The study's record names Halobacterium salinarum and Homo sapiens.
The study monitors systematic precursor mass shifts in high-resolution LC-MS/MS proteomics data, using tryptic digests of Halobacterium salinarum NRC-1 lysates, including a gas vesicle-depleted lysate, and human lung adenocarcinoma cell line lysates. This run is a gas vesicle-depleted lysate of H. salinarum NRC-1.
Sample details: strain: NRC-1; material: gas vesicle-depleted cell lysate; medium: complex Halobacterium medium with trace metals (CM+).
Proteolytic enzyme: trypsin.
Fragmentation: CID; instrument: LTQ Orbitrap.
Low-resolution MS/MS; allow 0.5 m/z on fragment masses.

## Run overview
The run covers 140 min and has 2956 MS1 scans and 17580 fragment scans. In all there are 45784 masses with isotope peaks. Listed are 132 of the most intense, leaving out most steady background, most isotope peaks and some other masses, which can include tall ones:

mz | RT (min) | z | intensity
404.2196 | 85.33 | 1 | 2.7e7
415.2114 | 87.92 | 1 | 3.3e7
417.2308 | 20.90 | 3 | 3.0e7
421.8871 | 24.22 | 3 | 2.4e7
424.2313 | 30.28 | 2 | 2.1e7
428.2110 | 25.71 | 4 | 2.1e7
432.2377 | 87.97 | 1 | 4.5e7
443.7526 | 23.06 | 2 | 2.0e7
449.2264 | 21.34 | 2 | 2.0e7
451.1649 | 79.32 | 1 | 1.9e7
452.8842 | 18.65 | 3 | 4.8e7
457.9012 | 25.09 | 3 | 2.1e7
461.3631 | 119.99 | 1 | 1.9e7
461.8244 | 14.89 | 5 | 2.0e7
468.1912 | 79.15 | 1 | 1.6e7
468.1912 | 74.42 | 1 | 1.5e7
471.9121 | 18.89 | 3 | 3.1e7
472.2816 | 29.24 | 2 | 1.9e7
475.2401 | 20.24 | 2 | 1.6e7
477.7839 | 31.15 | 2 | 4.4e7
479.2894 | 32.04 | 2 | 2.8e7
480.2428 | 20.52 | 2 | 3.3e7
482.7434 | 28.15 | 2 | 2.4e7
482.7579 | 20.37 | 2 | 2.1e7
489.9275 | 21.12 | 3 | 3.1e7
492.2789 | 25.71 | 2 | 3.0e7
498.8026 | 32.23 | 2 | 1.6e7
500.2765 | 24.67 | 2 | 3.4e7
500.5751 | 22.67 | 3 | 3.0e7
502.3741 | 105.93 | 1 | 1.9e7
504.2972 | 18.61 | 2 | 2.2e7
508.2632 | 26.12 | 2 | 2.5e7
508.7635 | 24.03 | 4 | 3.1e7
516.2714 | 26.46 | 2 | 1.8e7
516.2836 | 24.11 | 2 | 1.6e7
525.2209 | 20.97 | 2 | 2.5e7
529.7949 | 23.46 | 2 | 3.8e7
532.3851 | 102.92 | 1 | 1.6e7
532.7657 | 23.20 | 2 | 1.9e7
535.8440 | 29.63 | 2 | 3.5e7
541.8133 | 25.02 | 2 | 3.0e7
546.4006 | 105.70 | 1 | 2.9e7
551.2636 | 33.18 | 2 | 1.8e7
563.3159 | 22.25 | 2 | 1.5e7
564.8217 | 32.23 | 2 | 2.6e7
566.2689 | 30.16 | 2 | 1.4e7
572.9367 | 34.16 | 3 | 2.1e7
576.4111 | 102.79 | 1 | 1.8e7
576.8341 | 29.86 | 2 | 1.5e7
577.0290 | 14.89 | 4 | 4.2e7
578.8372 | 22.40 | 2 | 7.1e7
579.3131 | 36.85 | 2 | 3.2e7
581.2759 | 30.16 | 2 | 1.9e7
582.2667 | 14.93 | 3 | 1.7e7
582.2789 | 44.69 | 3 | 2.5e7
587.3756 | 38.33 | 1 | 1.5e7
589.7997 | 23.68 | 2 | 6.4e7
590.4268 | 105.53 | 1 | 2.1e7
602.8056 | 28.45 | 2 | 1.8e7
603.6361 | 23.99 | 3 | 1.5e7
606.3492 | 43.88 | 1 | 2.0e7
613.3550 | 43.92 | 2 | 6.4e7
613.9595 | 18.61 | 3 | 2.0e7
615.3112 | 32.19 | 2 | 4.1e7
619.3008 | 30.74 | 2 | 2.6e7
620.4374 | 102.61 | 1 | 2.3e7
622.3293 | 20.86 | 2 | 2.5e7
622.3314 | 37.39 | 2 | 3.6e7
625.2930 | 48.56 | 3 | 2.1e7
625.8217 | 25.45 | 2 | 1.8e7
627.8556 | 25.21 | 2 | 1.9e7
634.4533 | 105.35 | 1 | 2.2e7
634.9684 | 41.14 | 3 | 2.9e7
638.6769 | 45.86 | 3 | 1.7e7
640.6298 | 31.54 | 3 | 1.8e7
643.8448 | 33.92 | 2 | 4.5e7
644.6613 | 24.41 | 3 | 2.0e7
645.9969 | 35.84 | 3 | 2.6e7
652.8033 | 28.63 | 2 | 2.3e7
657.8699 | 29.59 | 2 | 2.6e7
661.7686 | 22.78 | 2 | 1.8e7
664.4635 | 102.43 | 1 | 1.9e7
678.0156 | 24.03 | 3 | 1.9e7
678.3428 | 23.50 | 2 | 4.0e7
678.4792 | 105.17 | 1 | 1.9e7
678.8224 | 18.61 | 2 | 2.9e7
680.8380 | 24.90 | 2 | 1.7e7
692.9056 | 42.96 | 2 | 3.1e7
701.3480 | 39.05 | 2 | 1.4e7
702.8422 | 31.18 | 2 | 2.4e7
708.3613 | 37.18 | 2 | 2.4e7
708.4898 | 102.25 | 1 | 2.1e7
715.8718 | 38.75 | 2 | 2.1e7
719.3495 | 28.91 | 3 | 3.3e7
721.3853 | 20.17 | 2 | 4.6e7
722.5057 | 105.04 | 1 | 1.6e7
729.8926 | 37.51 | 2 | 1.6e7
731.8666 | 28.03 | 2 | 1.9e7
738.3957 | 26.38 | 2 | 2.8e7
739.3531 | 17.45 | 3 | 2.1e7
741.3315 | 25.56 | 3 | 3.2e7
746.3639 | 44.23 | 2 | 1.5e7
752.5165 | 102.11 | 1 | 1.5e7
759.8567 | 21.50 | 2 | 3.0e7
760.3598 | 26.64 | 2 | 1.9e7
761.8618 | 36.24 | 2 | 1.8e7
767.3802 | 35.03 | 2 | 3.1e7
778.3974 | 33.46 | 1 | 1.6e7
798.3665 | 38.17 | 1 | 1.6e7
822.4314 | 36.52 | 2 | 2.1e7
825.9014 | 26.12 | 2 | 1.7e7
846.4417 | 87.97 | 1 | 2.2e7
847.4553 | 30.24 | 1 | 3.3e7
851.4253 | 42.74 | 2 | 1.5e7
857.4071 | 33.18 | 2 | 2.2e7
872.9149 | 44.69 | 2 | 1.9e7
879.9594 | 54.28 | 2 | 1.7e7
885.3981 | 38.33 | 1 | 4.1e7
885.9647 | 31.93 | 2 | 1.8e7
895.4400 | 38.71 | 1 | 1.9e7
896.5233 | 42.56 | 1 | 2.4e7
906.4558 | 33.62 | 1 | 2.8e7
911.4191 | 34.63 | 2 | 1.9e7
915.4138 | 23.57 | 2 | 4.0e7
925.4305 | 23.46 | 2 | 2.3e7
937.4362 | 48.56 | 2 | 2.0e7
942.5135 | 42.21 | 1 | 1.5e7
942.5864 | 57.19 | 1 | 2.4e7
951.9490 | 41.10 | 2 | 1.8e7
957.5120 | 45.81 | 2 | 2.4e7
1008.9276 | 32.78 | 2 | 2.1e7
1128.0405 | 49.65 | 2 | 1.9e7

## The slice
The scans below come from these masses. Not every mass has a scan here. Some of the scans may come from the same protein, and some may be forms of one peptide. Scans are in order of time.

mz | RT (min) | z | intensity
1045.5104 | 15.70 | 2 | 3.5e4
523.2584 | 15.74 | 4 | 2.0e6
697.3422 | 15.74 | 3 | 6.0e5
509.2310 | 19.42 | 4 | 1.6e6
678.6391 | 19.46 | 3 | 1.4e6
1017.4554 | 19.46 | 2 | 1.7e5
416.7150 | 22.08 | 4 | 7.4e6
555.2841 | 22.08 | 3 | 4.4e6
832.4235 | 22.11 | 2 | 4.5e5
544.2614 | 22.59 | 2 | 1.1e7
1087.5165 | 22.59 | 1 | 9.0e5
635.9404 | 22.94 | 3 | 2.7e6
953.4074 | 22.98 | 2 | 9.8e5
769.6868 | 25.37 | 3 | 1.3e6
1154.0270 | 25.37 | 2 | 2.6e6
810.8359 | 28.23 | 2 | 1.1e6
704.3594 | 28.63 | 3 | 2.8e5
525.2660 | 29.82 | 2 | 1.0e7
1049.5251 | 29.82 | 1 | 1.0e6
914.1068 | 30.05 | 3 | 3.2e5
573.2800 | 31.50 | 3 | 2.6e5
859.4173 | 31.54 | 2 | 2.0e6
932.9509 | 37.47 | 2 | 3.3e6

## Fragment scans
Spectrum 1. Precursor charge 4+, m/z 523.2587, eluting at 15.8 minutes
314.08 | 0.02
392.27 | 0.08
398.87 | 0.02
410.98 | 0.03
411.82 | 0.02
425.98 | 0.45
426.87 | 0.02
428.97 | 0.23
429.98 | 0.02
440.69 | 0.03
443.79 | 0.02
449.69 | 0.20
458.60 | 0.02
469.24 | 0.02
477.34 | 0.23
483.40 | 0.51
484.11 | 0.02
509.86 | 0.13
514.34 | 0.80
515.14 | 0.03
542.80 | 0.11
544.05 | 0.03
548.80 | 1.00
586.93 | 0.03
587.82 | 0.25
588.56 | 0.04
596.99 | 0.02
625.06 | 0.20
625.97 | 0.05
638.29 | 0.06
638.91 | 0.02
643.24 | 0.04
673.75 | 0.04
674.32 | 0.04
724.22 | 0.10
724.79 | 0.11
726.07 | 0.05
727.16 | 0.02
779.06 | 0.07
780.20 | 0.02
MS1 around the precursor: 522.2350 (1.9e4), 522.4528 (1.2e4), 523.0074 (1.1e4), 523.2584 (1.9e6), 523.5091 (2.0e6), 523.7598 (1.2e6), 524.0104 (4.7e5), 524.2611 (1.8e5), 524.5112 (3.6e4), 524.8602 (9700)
What it could be:
#1 ESDDPVTATPSQLKPDHPR (99%)
Peak annotations: y(11)³⁺ at 425.98 | y(12)³⁺ or b(9)-H2O²⁺ at 449.69 | y(13)³⁺ at 483.40 | y(15)³⁺ at 548.80 | y(10)²⁺ at 587.82 | y(11)²⁺ at 638.29 | b(6) at 643.24 | y(13)²⁺ at 724.79

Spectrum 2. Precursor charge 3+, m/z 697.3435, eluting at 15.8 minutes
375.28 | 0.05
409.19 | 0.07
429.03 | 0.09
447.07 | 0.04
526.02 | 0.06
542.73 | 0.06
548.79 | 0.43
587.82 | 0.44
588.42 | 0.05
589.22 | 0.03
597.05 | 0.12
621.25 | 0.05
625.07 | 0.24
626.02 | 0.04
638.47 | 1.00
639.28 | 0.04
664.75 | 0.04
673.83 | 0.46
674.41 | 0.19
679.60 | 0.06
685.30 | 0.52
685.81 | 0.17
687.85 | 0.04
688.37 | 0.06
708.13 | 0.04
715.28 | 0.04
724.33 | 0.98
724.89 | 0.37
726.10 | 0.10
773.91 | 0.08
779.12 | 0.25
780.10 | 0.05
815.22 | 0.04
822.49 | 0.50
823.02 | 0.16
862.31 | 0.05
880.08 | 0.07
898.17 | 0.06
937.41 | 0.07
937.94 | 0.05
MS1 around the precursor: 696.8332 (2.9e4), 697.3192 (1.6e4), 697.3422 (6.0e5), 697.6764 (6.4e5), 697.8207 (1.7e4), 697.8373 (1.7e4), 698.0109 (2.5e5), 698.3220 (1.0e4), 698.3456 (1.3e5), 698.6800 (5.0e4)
Same neutral mass as scan 1, at another charge and at about the same time. Recurring here: that scan's y(10)²⁺, y(11)²⁺, y(13)²⁺ and y(15)³⁺.
What it could be:
#1 ESDDPVTATPSQLKPDHPR (99%)
Peak annotations: y(6)²⁺ at 375.28 | y(3) at 409.19 | b(4)-H2O at 429.03 | b(4) at 447.07 | y(15)³⁺ at 548.79 | y(10)²⁺ at 587.82 | y(5) at 621.25 | y(11)²⁺ at 638.47 | y(12)²⁺ at 673.83 | y(13)²⁺ at 724.33 | y(14)²⁺ at 773.91 | b(8) at 815.22 | y(15)²⁺ at 822.49 | y(16)²⁺ at 880.08 | y(17)²⁺ at 937.41

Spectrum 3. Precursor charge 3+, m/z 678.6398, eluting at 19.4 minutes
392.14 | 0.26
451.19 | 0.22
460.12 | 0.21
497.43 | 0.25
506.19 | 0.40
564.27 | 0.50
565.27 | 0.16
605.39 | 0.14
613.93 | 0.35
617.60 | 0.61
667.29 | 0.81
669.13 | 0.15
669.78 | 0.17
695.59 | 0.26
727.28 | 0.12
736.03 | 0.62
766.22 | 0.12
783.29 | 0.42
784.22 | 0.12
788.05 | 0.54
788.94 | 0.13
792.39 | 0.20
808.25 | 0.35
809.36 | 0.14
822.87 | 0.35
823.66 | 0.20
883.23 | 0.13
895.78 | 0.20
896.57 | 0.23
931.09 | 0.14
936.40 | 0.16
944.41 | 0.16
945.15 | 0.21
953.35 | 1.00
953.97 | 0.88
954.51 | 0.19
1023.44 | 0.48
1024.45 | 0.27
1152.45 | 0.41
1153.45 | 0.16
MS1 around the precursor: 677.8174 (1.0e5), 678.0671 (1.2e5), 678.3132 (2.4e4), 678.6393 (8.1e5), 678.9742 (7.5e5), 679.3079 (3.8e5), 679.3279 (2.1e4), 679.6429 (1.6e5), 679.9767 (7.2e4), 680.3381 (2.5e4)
What it could be:
#1 KDTDGEHVESQEDLFER (99%)
Peak annotations: b(7)²⁺ at 392.14 | y(3) at 451.19 | b(4) at 460.12 | b(9)-H2O²⁺ at 497.43 | b(9)²⁺ at 506.19 | y(4) at 564.27 | y(4) 13C at 565.27 | b(11)²⁺ at 613.93 | b(12)-NH3²⁺ or b(12)-H2O²⁺ at 669.78 | b(13)-NH3²⁺ or b(13)-H2O²⁺ at 727.28 | b(13)²⁺ at 736.03 | b(7)-NH3 at 766.22 | b(7) at 783.29 | b(7) 13C at 784.22 | y(13)²⁺ at 788.05 | b(14)²⁺ at 792.39 | y(6) at 808.25 | y(6) 13C at 809.36 | y(15)²⁺ at 895.78 | y(7) at 936.40 | y(16)-H2O²⁺ at 944.41 | y(16)²⁺ at 953.35 | y(8) at 1023.44 | y(8) 13C at 1024.45 | y(9) at 1152.45 | y(9) 13C at 1153.45

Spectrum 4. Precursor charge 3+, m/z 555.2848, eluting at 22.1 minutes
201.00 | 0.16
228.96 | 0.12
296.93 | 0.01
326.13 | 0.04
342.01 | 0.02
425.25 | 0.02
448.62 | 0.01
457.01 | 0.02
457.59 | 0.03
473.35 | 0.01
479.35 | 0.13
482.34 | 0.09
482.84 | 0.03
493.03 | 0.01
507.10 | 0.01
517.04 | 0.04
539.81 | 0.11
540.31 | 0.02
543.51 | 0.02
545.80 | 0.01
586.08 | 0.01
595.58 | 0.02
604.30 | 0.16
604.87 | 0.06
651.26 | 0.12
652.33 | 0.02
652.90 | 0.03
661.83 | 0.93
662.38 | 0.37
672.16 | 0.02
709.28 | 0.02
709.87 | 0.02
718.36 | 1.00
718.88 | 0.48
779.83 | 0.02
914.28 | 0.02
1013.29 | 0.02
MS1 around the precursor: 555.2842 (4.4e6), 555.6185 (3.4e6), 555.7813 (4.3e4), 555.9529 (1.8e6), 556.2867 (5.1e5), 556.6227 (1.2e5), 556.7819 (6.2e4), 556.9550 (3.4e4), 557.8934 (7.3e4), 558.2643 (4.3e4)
What it could be:
#1 DLIDEDGRVPEHLR (99%)
Peak annotations: a(2) at 201.00 | b(2) at 228.96 | y(5)²⁺ at 326.13 | b(8)²⁺ at 457.59 | y(12)³⁺ at 479.35 | y(8)²⁺ at 482.34 | y(13)³⁺ at 517.04 | y(9)²⁺ at 539.81 | y(10)²⁺ at 604.30 | y(5) at 651.26 | y(5) 13C at 652.33 | y(11)-H2O²⁺ at 652.90 | y(11)²⁺ at 661.83 | y(12)²⁺ at 718.36 | b(8) at 914.28 | b(9) at 1013.29

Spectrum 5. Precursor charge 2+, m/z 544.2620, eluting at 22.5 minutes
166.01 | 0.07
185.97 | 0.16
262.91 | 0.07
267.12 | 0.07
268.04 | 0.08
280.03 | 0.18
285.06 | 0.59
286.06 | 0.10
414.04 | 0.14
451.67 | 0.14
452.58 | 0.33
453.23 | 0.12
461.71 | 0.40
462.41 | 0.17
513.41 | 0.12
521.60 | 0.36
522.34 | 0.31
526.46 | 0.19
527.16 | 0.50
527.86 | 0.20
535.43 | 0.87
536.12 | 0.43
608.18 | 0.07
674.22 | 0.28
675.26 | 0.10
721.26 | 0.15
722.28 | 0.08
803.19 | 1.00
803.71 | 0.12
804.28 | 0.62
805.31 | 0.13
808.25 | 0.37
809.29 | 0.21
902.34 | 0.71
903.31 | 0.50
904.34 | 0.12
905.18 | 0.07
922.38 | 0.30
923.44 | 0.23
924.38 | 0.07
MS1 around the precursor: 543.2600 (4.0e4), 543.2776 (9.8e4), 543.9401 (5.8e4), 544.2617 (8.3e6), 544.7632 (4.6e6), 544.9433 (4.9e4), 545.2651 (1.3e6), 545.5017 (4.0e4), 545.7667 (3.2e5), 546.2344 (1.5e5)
What it could be:
#1 NAVEGHLSNF (99%)
Peak annotations: y(1) at 166.01 | b(2) at 185.97 | y(2)-NH3 at 262.91 | b(3)-H2O at 267.12 | b(3)-NH3 at 268.04 | y(2) at 280.03 | b(3) at 285.06 | b(4) at 414.04 | y(8)²⁺ at 451.67 | b(9)²⁺ at 461.71 | p-H2O²⁺ at 535.43 | p-NH3²⁺ at 536.12 | b(6) at 608.18 | y(6) at 674.22 | y(6) 13C at 675.26 | b(7) at 721.26 | b(7) 13C at 722.28 | y(7) at 803.19 | b(8) at 808.25 | b(8) 13C at 809.29 | y(8) at 902.34 | y(8) 13C at 903.31 | b(9) at 922.38 | b(9) 13C at 923.44

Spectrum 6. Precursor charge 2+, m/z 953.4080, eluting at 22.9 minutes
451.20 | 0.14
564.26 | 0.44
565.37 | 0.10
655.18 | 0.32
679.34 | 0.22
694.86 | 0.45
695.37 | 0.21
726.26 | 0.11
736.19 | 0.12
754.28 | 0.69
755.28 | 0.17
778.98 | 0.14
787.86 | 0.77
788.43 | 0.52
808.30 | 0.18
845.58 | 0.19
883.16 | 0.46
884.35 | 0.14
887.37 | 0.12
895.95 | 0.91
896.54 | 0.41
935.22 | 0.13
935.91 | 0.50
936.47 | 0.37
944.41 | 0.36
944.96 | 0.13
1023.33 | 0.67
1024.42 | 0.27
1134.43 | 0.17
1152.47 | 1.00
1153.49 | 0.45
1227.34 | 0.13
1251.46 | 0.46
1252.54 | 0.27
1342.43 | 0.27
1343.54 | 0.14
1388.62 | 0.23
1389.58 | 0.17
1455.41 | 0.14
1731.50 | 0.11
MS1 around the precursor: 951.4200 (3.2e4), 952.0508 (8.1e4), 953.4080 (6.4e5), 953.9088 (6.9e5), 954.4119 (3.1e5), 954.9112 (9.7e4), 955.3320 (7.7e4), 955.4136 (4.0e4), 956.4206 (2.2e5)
Against scan 3, this peptide measures about 128.10 Da lighter. Shared peaks include that scan's y(3), y(4), y(6), y(7), y(8), y(9), y(13)²⁺ and y(15)²⁺. Moved by the same mass: scan 3's b(7) to 655.18 (b(6) here).
What it could be:
#1 DTDGEHVESQEDLFER (99%)
Peak annotations: y(3) at 451.20 | y(4) at 564.26 | y(4) 13C at 565.37 | b(6) at 655.18 | y(5) at 679.34 | y(11)²⁺ at 694.86 | a(7) at 726.26 | b(7)-H2O at 736.19 | b(7) at 754.28 | b(7) 13C at 755.28 | y(13)-H2O²⁺ at 778.98 | y(13)²⁺ at 787.86 | y(6) at 808.30 | y(14)²⁺ at 845.58 | b(8) at 883.16 | b(8) 13C at 884.35 | y(15)²⁺ at 895.95 | y(7) at 936.47 | p-H2O²⁺ at 944.41 | y(8) at 1023.33 | y(8) 13C at 1024.42 | y(9)-H2O at 1134.43 | y(9) at 1152.47 | y(9) 13C at 1153.49 | b(11) at 1227.34 | y(10) at 1251.46 | y(10) 13C at 1252.54 | b(12) at 1342.43 | b(12) 13C at 1343.54 | y(11) at 1388.62 | y(11) 13C at 1389.58 | b(13) at 1455.41

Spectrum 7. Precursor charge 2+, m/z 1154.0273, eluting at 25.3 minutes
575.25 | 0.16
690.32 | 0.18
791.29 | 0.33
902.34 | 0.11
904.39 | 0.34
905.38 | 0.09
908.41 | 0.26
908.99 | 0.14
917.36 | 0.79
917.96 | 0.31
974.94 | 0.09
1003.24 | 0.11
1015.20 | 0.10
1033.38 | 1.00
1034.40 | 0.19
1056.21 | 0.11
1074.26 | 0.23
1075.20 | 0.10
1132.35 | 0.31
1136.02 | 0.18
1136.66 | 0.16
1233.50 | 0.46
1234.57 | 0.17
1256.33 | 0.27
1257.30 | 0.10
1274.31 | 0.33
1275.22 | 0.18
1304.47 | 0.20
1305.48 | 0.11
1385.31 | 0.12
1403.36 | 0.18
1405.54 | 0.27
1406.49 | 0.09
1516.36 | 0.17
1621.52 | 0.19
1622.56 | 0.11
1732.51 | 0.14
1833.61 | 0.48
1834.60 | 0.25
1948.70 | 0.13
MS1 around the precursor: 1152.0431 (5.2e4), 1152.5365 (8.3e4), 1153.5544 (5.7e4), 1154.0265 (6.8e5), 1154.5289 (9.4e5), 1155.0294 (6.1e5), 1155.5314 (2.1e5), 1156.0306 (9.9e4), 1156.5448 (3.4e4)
What it could be:
#1 GSDVDPDSETATVELTDSNINK (99%)
Peak annotations: y(5) at 575.25 | y(6) at 690.32 | y(7) at 791.29 | b(9) at 902.34 | y(8) at 904.39 | y(8) 13C at 905.38 | y(17)-H2O²⁺ at 908.41 | y(17)²⁺ at 917.36 | y(18)²⁺ at 974.94 | b(10) at 1003.24 | y(9)-H2O or y(19)-H2O²⁺ at 1015.20 | y(9) at 1033.38 | y(9) 13C at 1034.40 | b(11)-H2O at 1056.21 | b(11) at 1074.26 | b(11) 13C at 1075.20 | y(10) at 1132.35 | y(11) at 1233.50 | y(11) 13C at 1234.57 | b(13)-H2O at 1256.33 | b(13)-H2O 13C at 1257.30 | b(13) at 1274.31 | b(13) 13C at 1275.22 | y(12) at 1304.47 | y(12) 13C at 1305.48 | b(14)-H2O at 1385.31 | b(14) at 1403.36 | y(13) at 1405.54 | y(13) 13C at 1406.49 | b(15) at 1516.36 | y(15) at 1621.52 | y(15) 13C at 1622.56 | b(17) at 1732.51 | y(17) at 1833.61 | y(17) 13C at 1834.60 | y(18) at 1948.70

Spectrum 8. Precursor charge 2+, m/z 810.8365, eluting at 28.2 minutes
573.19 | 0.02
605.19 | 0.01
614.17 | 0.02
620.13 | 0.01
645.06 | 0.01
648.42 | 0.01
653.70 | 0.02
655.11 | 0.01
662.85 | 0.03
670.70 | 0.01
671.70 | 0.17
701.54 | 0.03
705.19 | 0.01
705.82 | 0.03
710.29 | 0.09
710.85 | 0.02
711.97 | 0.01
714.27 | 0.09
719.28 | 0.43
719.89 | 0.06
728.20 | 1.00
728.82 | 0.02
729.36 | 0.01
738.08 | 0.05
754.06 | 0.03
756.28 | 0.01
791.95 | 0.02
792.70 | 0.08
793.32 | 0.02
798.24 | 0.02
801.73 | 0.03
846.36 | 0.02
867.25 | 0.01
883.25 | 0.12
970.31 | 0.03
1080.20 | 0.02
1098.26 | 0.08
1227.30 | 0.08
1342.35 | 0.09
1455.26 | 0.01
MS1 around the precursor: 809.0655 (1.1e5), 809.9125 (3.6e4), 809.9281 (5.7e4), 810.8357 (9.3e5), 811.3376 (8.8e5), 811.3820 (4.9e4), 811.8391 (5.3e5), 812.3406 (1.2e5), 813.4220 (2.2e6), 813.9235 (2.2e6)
Compared with scan 6, the neutral mass is about 285.14 Da lighter. The peaks in common include that scan's b(7), b(8), b(11) and b(12). Shifted by that mass: that scan's y(8) to 738.08 (y(6) here).
What it could be:
#1 DTDGEHVESQEDLF (99%)
Peak annotations: b(11)²⁺ at 614.17 | b(12)²⁺ at 671.70 | b(13)-H2O²⁺ at 719.28 | b(13)²⁺ at 728.20 | y(6) at 738.08 | b(7) at 754.06 | p-H2O²⁺ at 801.73 | b(8) at 883.25 | b(9) at 970.31 | b(10) at 1098.26 | b(11) at 1227.30 | b(12) at 1342.35

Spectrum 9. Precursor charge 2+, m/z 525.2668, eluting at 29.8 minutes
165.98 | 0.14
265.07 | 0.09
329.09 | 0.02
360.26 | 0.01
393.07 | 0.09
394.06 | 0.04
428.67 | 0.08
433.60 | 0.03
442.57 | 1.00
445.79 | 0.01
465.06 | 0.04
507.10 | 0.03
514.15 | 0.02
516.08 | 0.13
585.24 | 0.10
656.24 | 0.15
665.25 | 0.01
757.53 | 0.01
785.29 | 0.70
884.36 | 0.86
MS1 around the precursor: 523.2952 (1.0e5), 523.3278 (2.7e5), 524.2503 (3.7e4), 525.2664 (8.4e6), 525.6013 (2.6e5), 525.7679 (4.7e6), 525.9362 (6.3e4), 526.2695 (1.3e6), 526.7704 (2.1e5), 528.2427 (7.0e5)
What it could be:
#1 RDELAAEVF (99%)
Peak annotations: y(1) at 165.98 | y(2) at 265.07 | b(7)²⁺ at 393.07 | b(8)-H2O²⁺ at 433.60 | b(8)²⁺ at 442.57 | y(4) at 465.06 | b(4) at 514.15 | p-H2O²⁺ at 516.08 | b(5) at 585.24 | b(6) at 656.24 | b(7) at 785.29 | b(8) at 884.36

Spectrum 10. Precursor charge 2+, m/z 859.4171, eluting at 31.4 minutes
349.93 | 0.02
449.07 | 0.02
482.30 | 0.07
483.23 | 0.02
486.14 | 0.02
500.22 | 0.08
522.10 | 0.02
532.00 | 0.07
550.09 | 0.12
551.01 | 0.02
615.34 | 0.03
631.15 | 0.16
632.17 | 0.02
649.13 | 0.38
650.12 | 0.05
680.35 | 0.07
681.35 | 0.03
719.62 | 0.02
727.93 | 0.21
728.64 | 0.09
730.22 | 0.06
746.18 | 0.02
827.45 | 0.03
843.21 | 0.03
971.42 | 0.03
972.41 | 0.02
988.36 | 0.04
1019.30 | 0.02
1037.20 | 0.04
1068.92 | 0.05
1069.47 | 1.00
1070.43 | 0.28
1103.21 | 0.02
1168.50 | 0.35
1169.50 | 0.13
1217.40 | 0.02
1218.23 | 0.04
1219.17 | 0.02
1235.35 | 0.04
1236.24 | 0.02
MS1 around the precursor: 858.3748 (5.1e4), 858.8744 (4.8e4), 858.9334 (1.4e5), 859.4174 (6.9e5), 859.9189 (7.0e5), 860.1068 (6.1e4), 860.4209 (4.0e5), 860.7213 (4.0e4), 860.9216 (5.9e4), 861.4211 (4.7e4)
What it could be:
#1 AYDTVVPELDDPEVR (99%)
Peak annotations: b(3) at 349.93 | y(4)-H2O at 482.30 | y(4) at 500.22 | a(5) at 522.10 | b(5)-H2O at 532.00 | b(5) at 550.09 | b(5) 13C at 551.01 | y(5) at 615.34 | b(6)-H2O at 631.15 | b(6)-H2O 13C at 632.17 | b(6) at 649.13 | b(6) 13C at 650.12 | y(6) at 730.22 | b(7) at 746.18 | y(7) at 843.21 | b(9) at 988.36 | y(9) at 1069.47 | y(9) 13C at 1070.43 | y(10) at 1168.50 | y(10) 13C at 1169.50

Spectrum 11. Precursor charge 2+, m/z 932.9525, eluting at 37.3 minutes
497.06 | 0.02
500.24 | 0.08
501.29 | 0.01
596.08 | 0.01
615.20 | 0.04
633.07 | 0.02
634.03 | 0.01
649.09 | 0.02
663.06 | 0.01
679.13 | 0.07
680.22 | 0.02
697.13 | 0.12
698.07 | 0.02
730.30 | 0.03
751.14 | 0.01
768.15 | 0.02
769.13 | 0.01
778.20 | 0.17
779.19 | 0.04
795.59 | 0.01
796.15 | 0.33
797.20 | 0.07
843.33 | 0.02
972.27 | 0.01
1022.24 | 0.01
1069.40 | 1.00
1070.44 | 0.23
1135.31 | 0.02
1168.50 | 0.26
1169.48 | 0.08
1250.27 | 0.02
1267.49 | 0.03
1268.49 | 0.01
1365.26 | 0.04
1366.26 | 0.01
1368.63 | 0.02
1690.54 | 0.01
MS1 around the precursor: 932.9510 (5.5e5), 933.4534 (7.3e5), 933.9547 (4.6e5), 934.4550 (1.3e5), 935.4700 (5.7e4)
Relative to scan 10, this peptide measures about 147.07 Da heavier. Recurring here: that scan's y(4), y(5), y(6), y(7), y(9) and y(10). Shifted by that mass: that scan's b(3) to 497.06 (b(4) here), b(5) to 697.13 (b(6) here), b(6) to 796.15 (b(7) here), b(9) to 1135.31 (b(10) here).
What it could be:
#1 FAYDTVVPELDDPEVR (99%)
Peak annotations: b(4) at 497.06 | y(4) at 500.24 | y(4) 13C at 501.29 | y(5) at 615.20 | b(6)-H2O at 679.13 | b(6)-H2O 13C at 680.22 | b(6) at 697.13 | b(6) 13C at 698.07 | y(6) at 730.30 | a(7) at 768.15 | b(7)-H2O at 778.20 | b(7)-H2O 13C at 779.19 | b(7) at 796.15 | b(7) 13C at 797.20 | y(7) at 843.33 | y(9) at 1069.40 | y(9) 13C at 1070.44 | b(10) at 1135.31 | y(10) at 1168.50 | y(10) 13C at 1169.48 | y(11) at 1267.49 | y(11) 13C at 1268.49 | b(12) at 1365.26 | b(12) 13C at 1366.26

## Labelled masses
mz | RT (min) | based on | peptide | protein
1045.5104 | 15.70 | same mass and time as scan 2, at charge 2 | ESDDPVTATPSQLKPDHPR | nrdB2
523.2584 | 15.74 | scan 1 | ESDDPVTATPSQLKPDHPR | nrdB2
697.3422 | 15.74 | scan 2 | ESDDPVTATPSQLKPDHPR | nrdB2
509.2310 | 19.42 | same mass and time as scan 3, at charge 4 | KDTDGEHVESQEDLFER | nrdB2
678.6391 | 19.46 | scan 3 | KDTDGEHVESQEDLFER | nrdB2
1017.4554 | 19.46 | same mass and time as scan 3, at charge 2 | KDTDGEHVESQEDLFER | nrdB2
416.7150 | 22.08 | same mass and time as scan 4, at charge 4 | DLIDEDGRVPEHLR | nrdB2
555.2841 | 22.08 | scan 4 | DLIDEDGRVPEHLR | nrdB2
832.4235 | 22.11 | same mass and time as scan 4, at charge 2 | DLIDEDGRVPEHLR | nrdB2
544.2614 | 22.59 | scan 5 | NAVEGHLSNF | nrdB2
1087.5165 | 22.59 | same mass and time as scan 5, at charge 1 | NAVEGHLSNF | nrdB2
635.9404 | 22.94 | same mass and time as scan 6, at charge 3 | DTDGEHVESQEDLFER | nrdB2
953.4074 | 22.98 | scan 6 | DTDGEHVESQEDLFER | nrdB2
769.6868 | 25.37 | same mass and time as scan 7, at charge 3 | GSDVDPDSETATVELTDSNINK | nrdB2
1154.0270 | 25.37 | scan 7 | GSDVDPDSETATVELTDSNINK | nrdB2
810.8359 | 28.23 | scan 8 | DTDGEHVESQEDLF | nrdB2
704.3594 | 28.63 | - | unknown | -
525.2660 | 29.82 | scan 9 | RDELAAEVF | nrdB2
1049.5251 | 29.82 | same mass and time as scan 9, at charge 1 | RDELAAEVF | nrdB2
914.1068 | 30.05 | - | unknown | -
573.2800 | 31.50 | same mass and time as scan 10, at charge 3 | AYDTVVPELDDPEVR | nrdB2
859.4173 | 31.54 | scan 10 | AYDTVVPELDDPEVR | nrdB2
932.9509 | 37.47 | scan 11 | FAYDTVVPELDDPEVR | nrdB2

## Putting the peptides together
- Scans 1, 2, 3, 4, 5, 6, 7, 8, 9, 10 and 11: 10 peptides of Vitamin B12-dependent ribonucleotide reductase (nrdB2, Q9HPG8). These scans cover residues 43-59, 72-137 and 303-326 of its 1051 residues.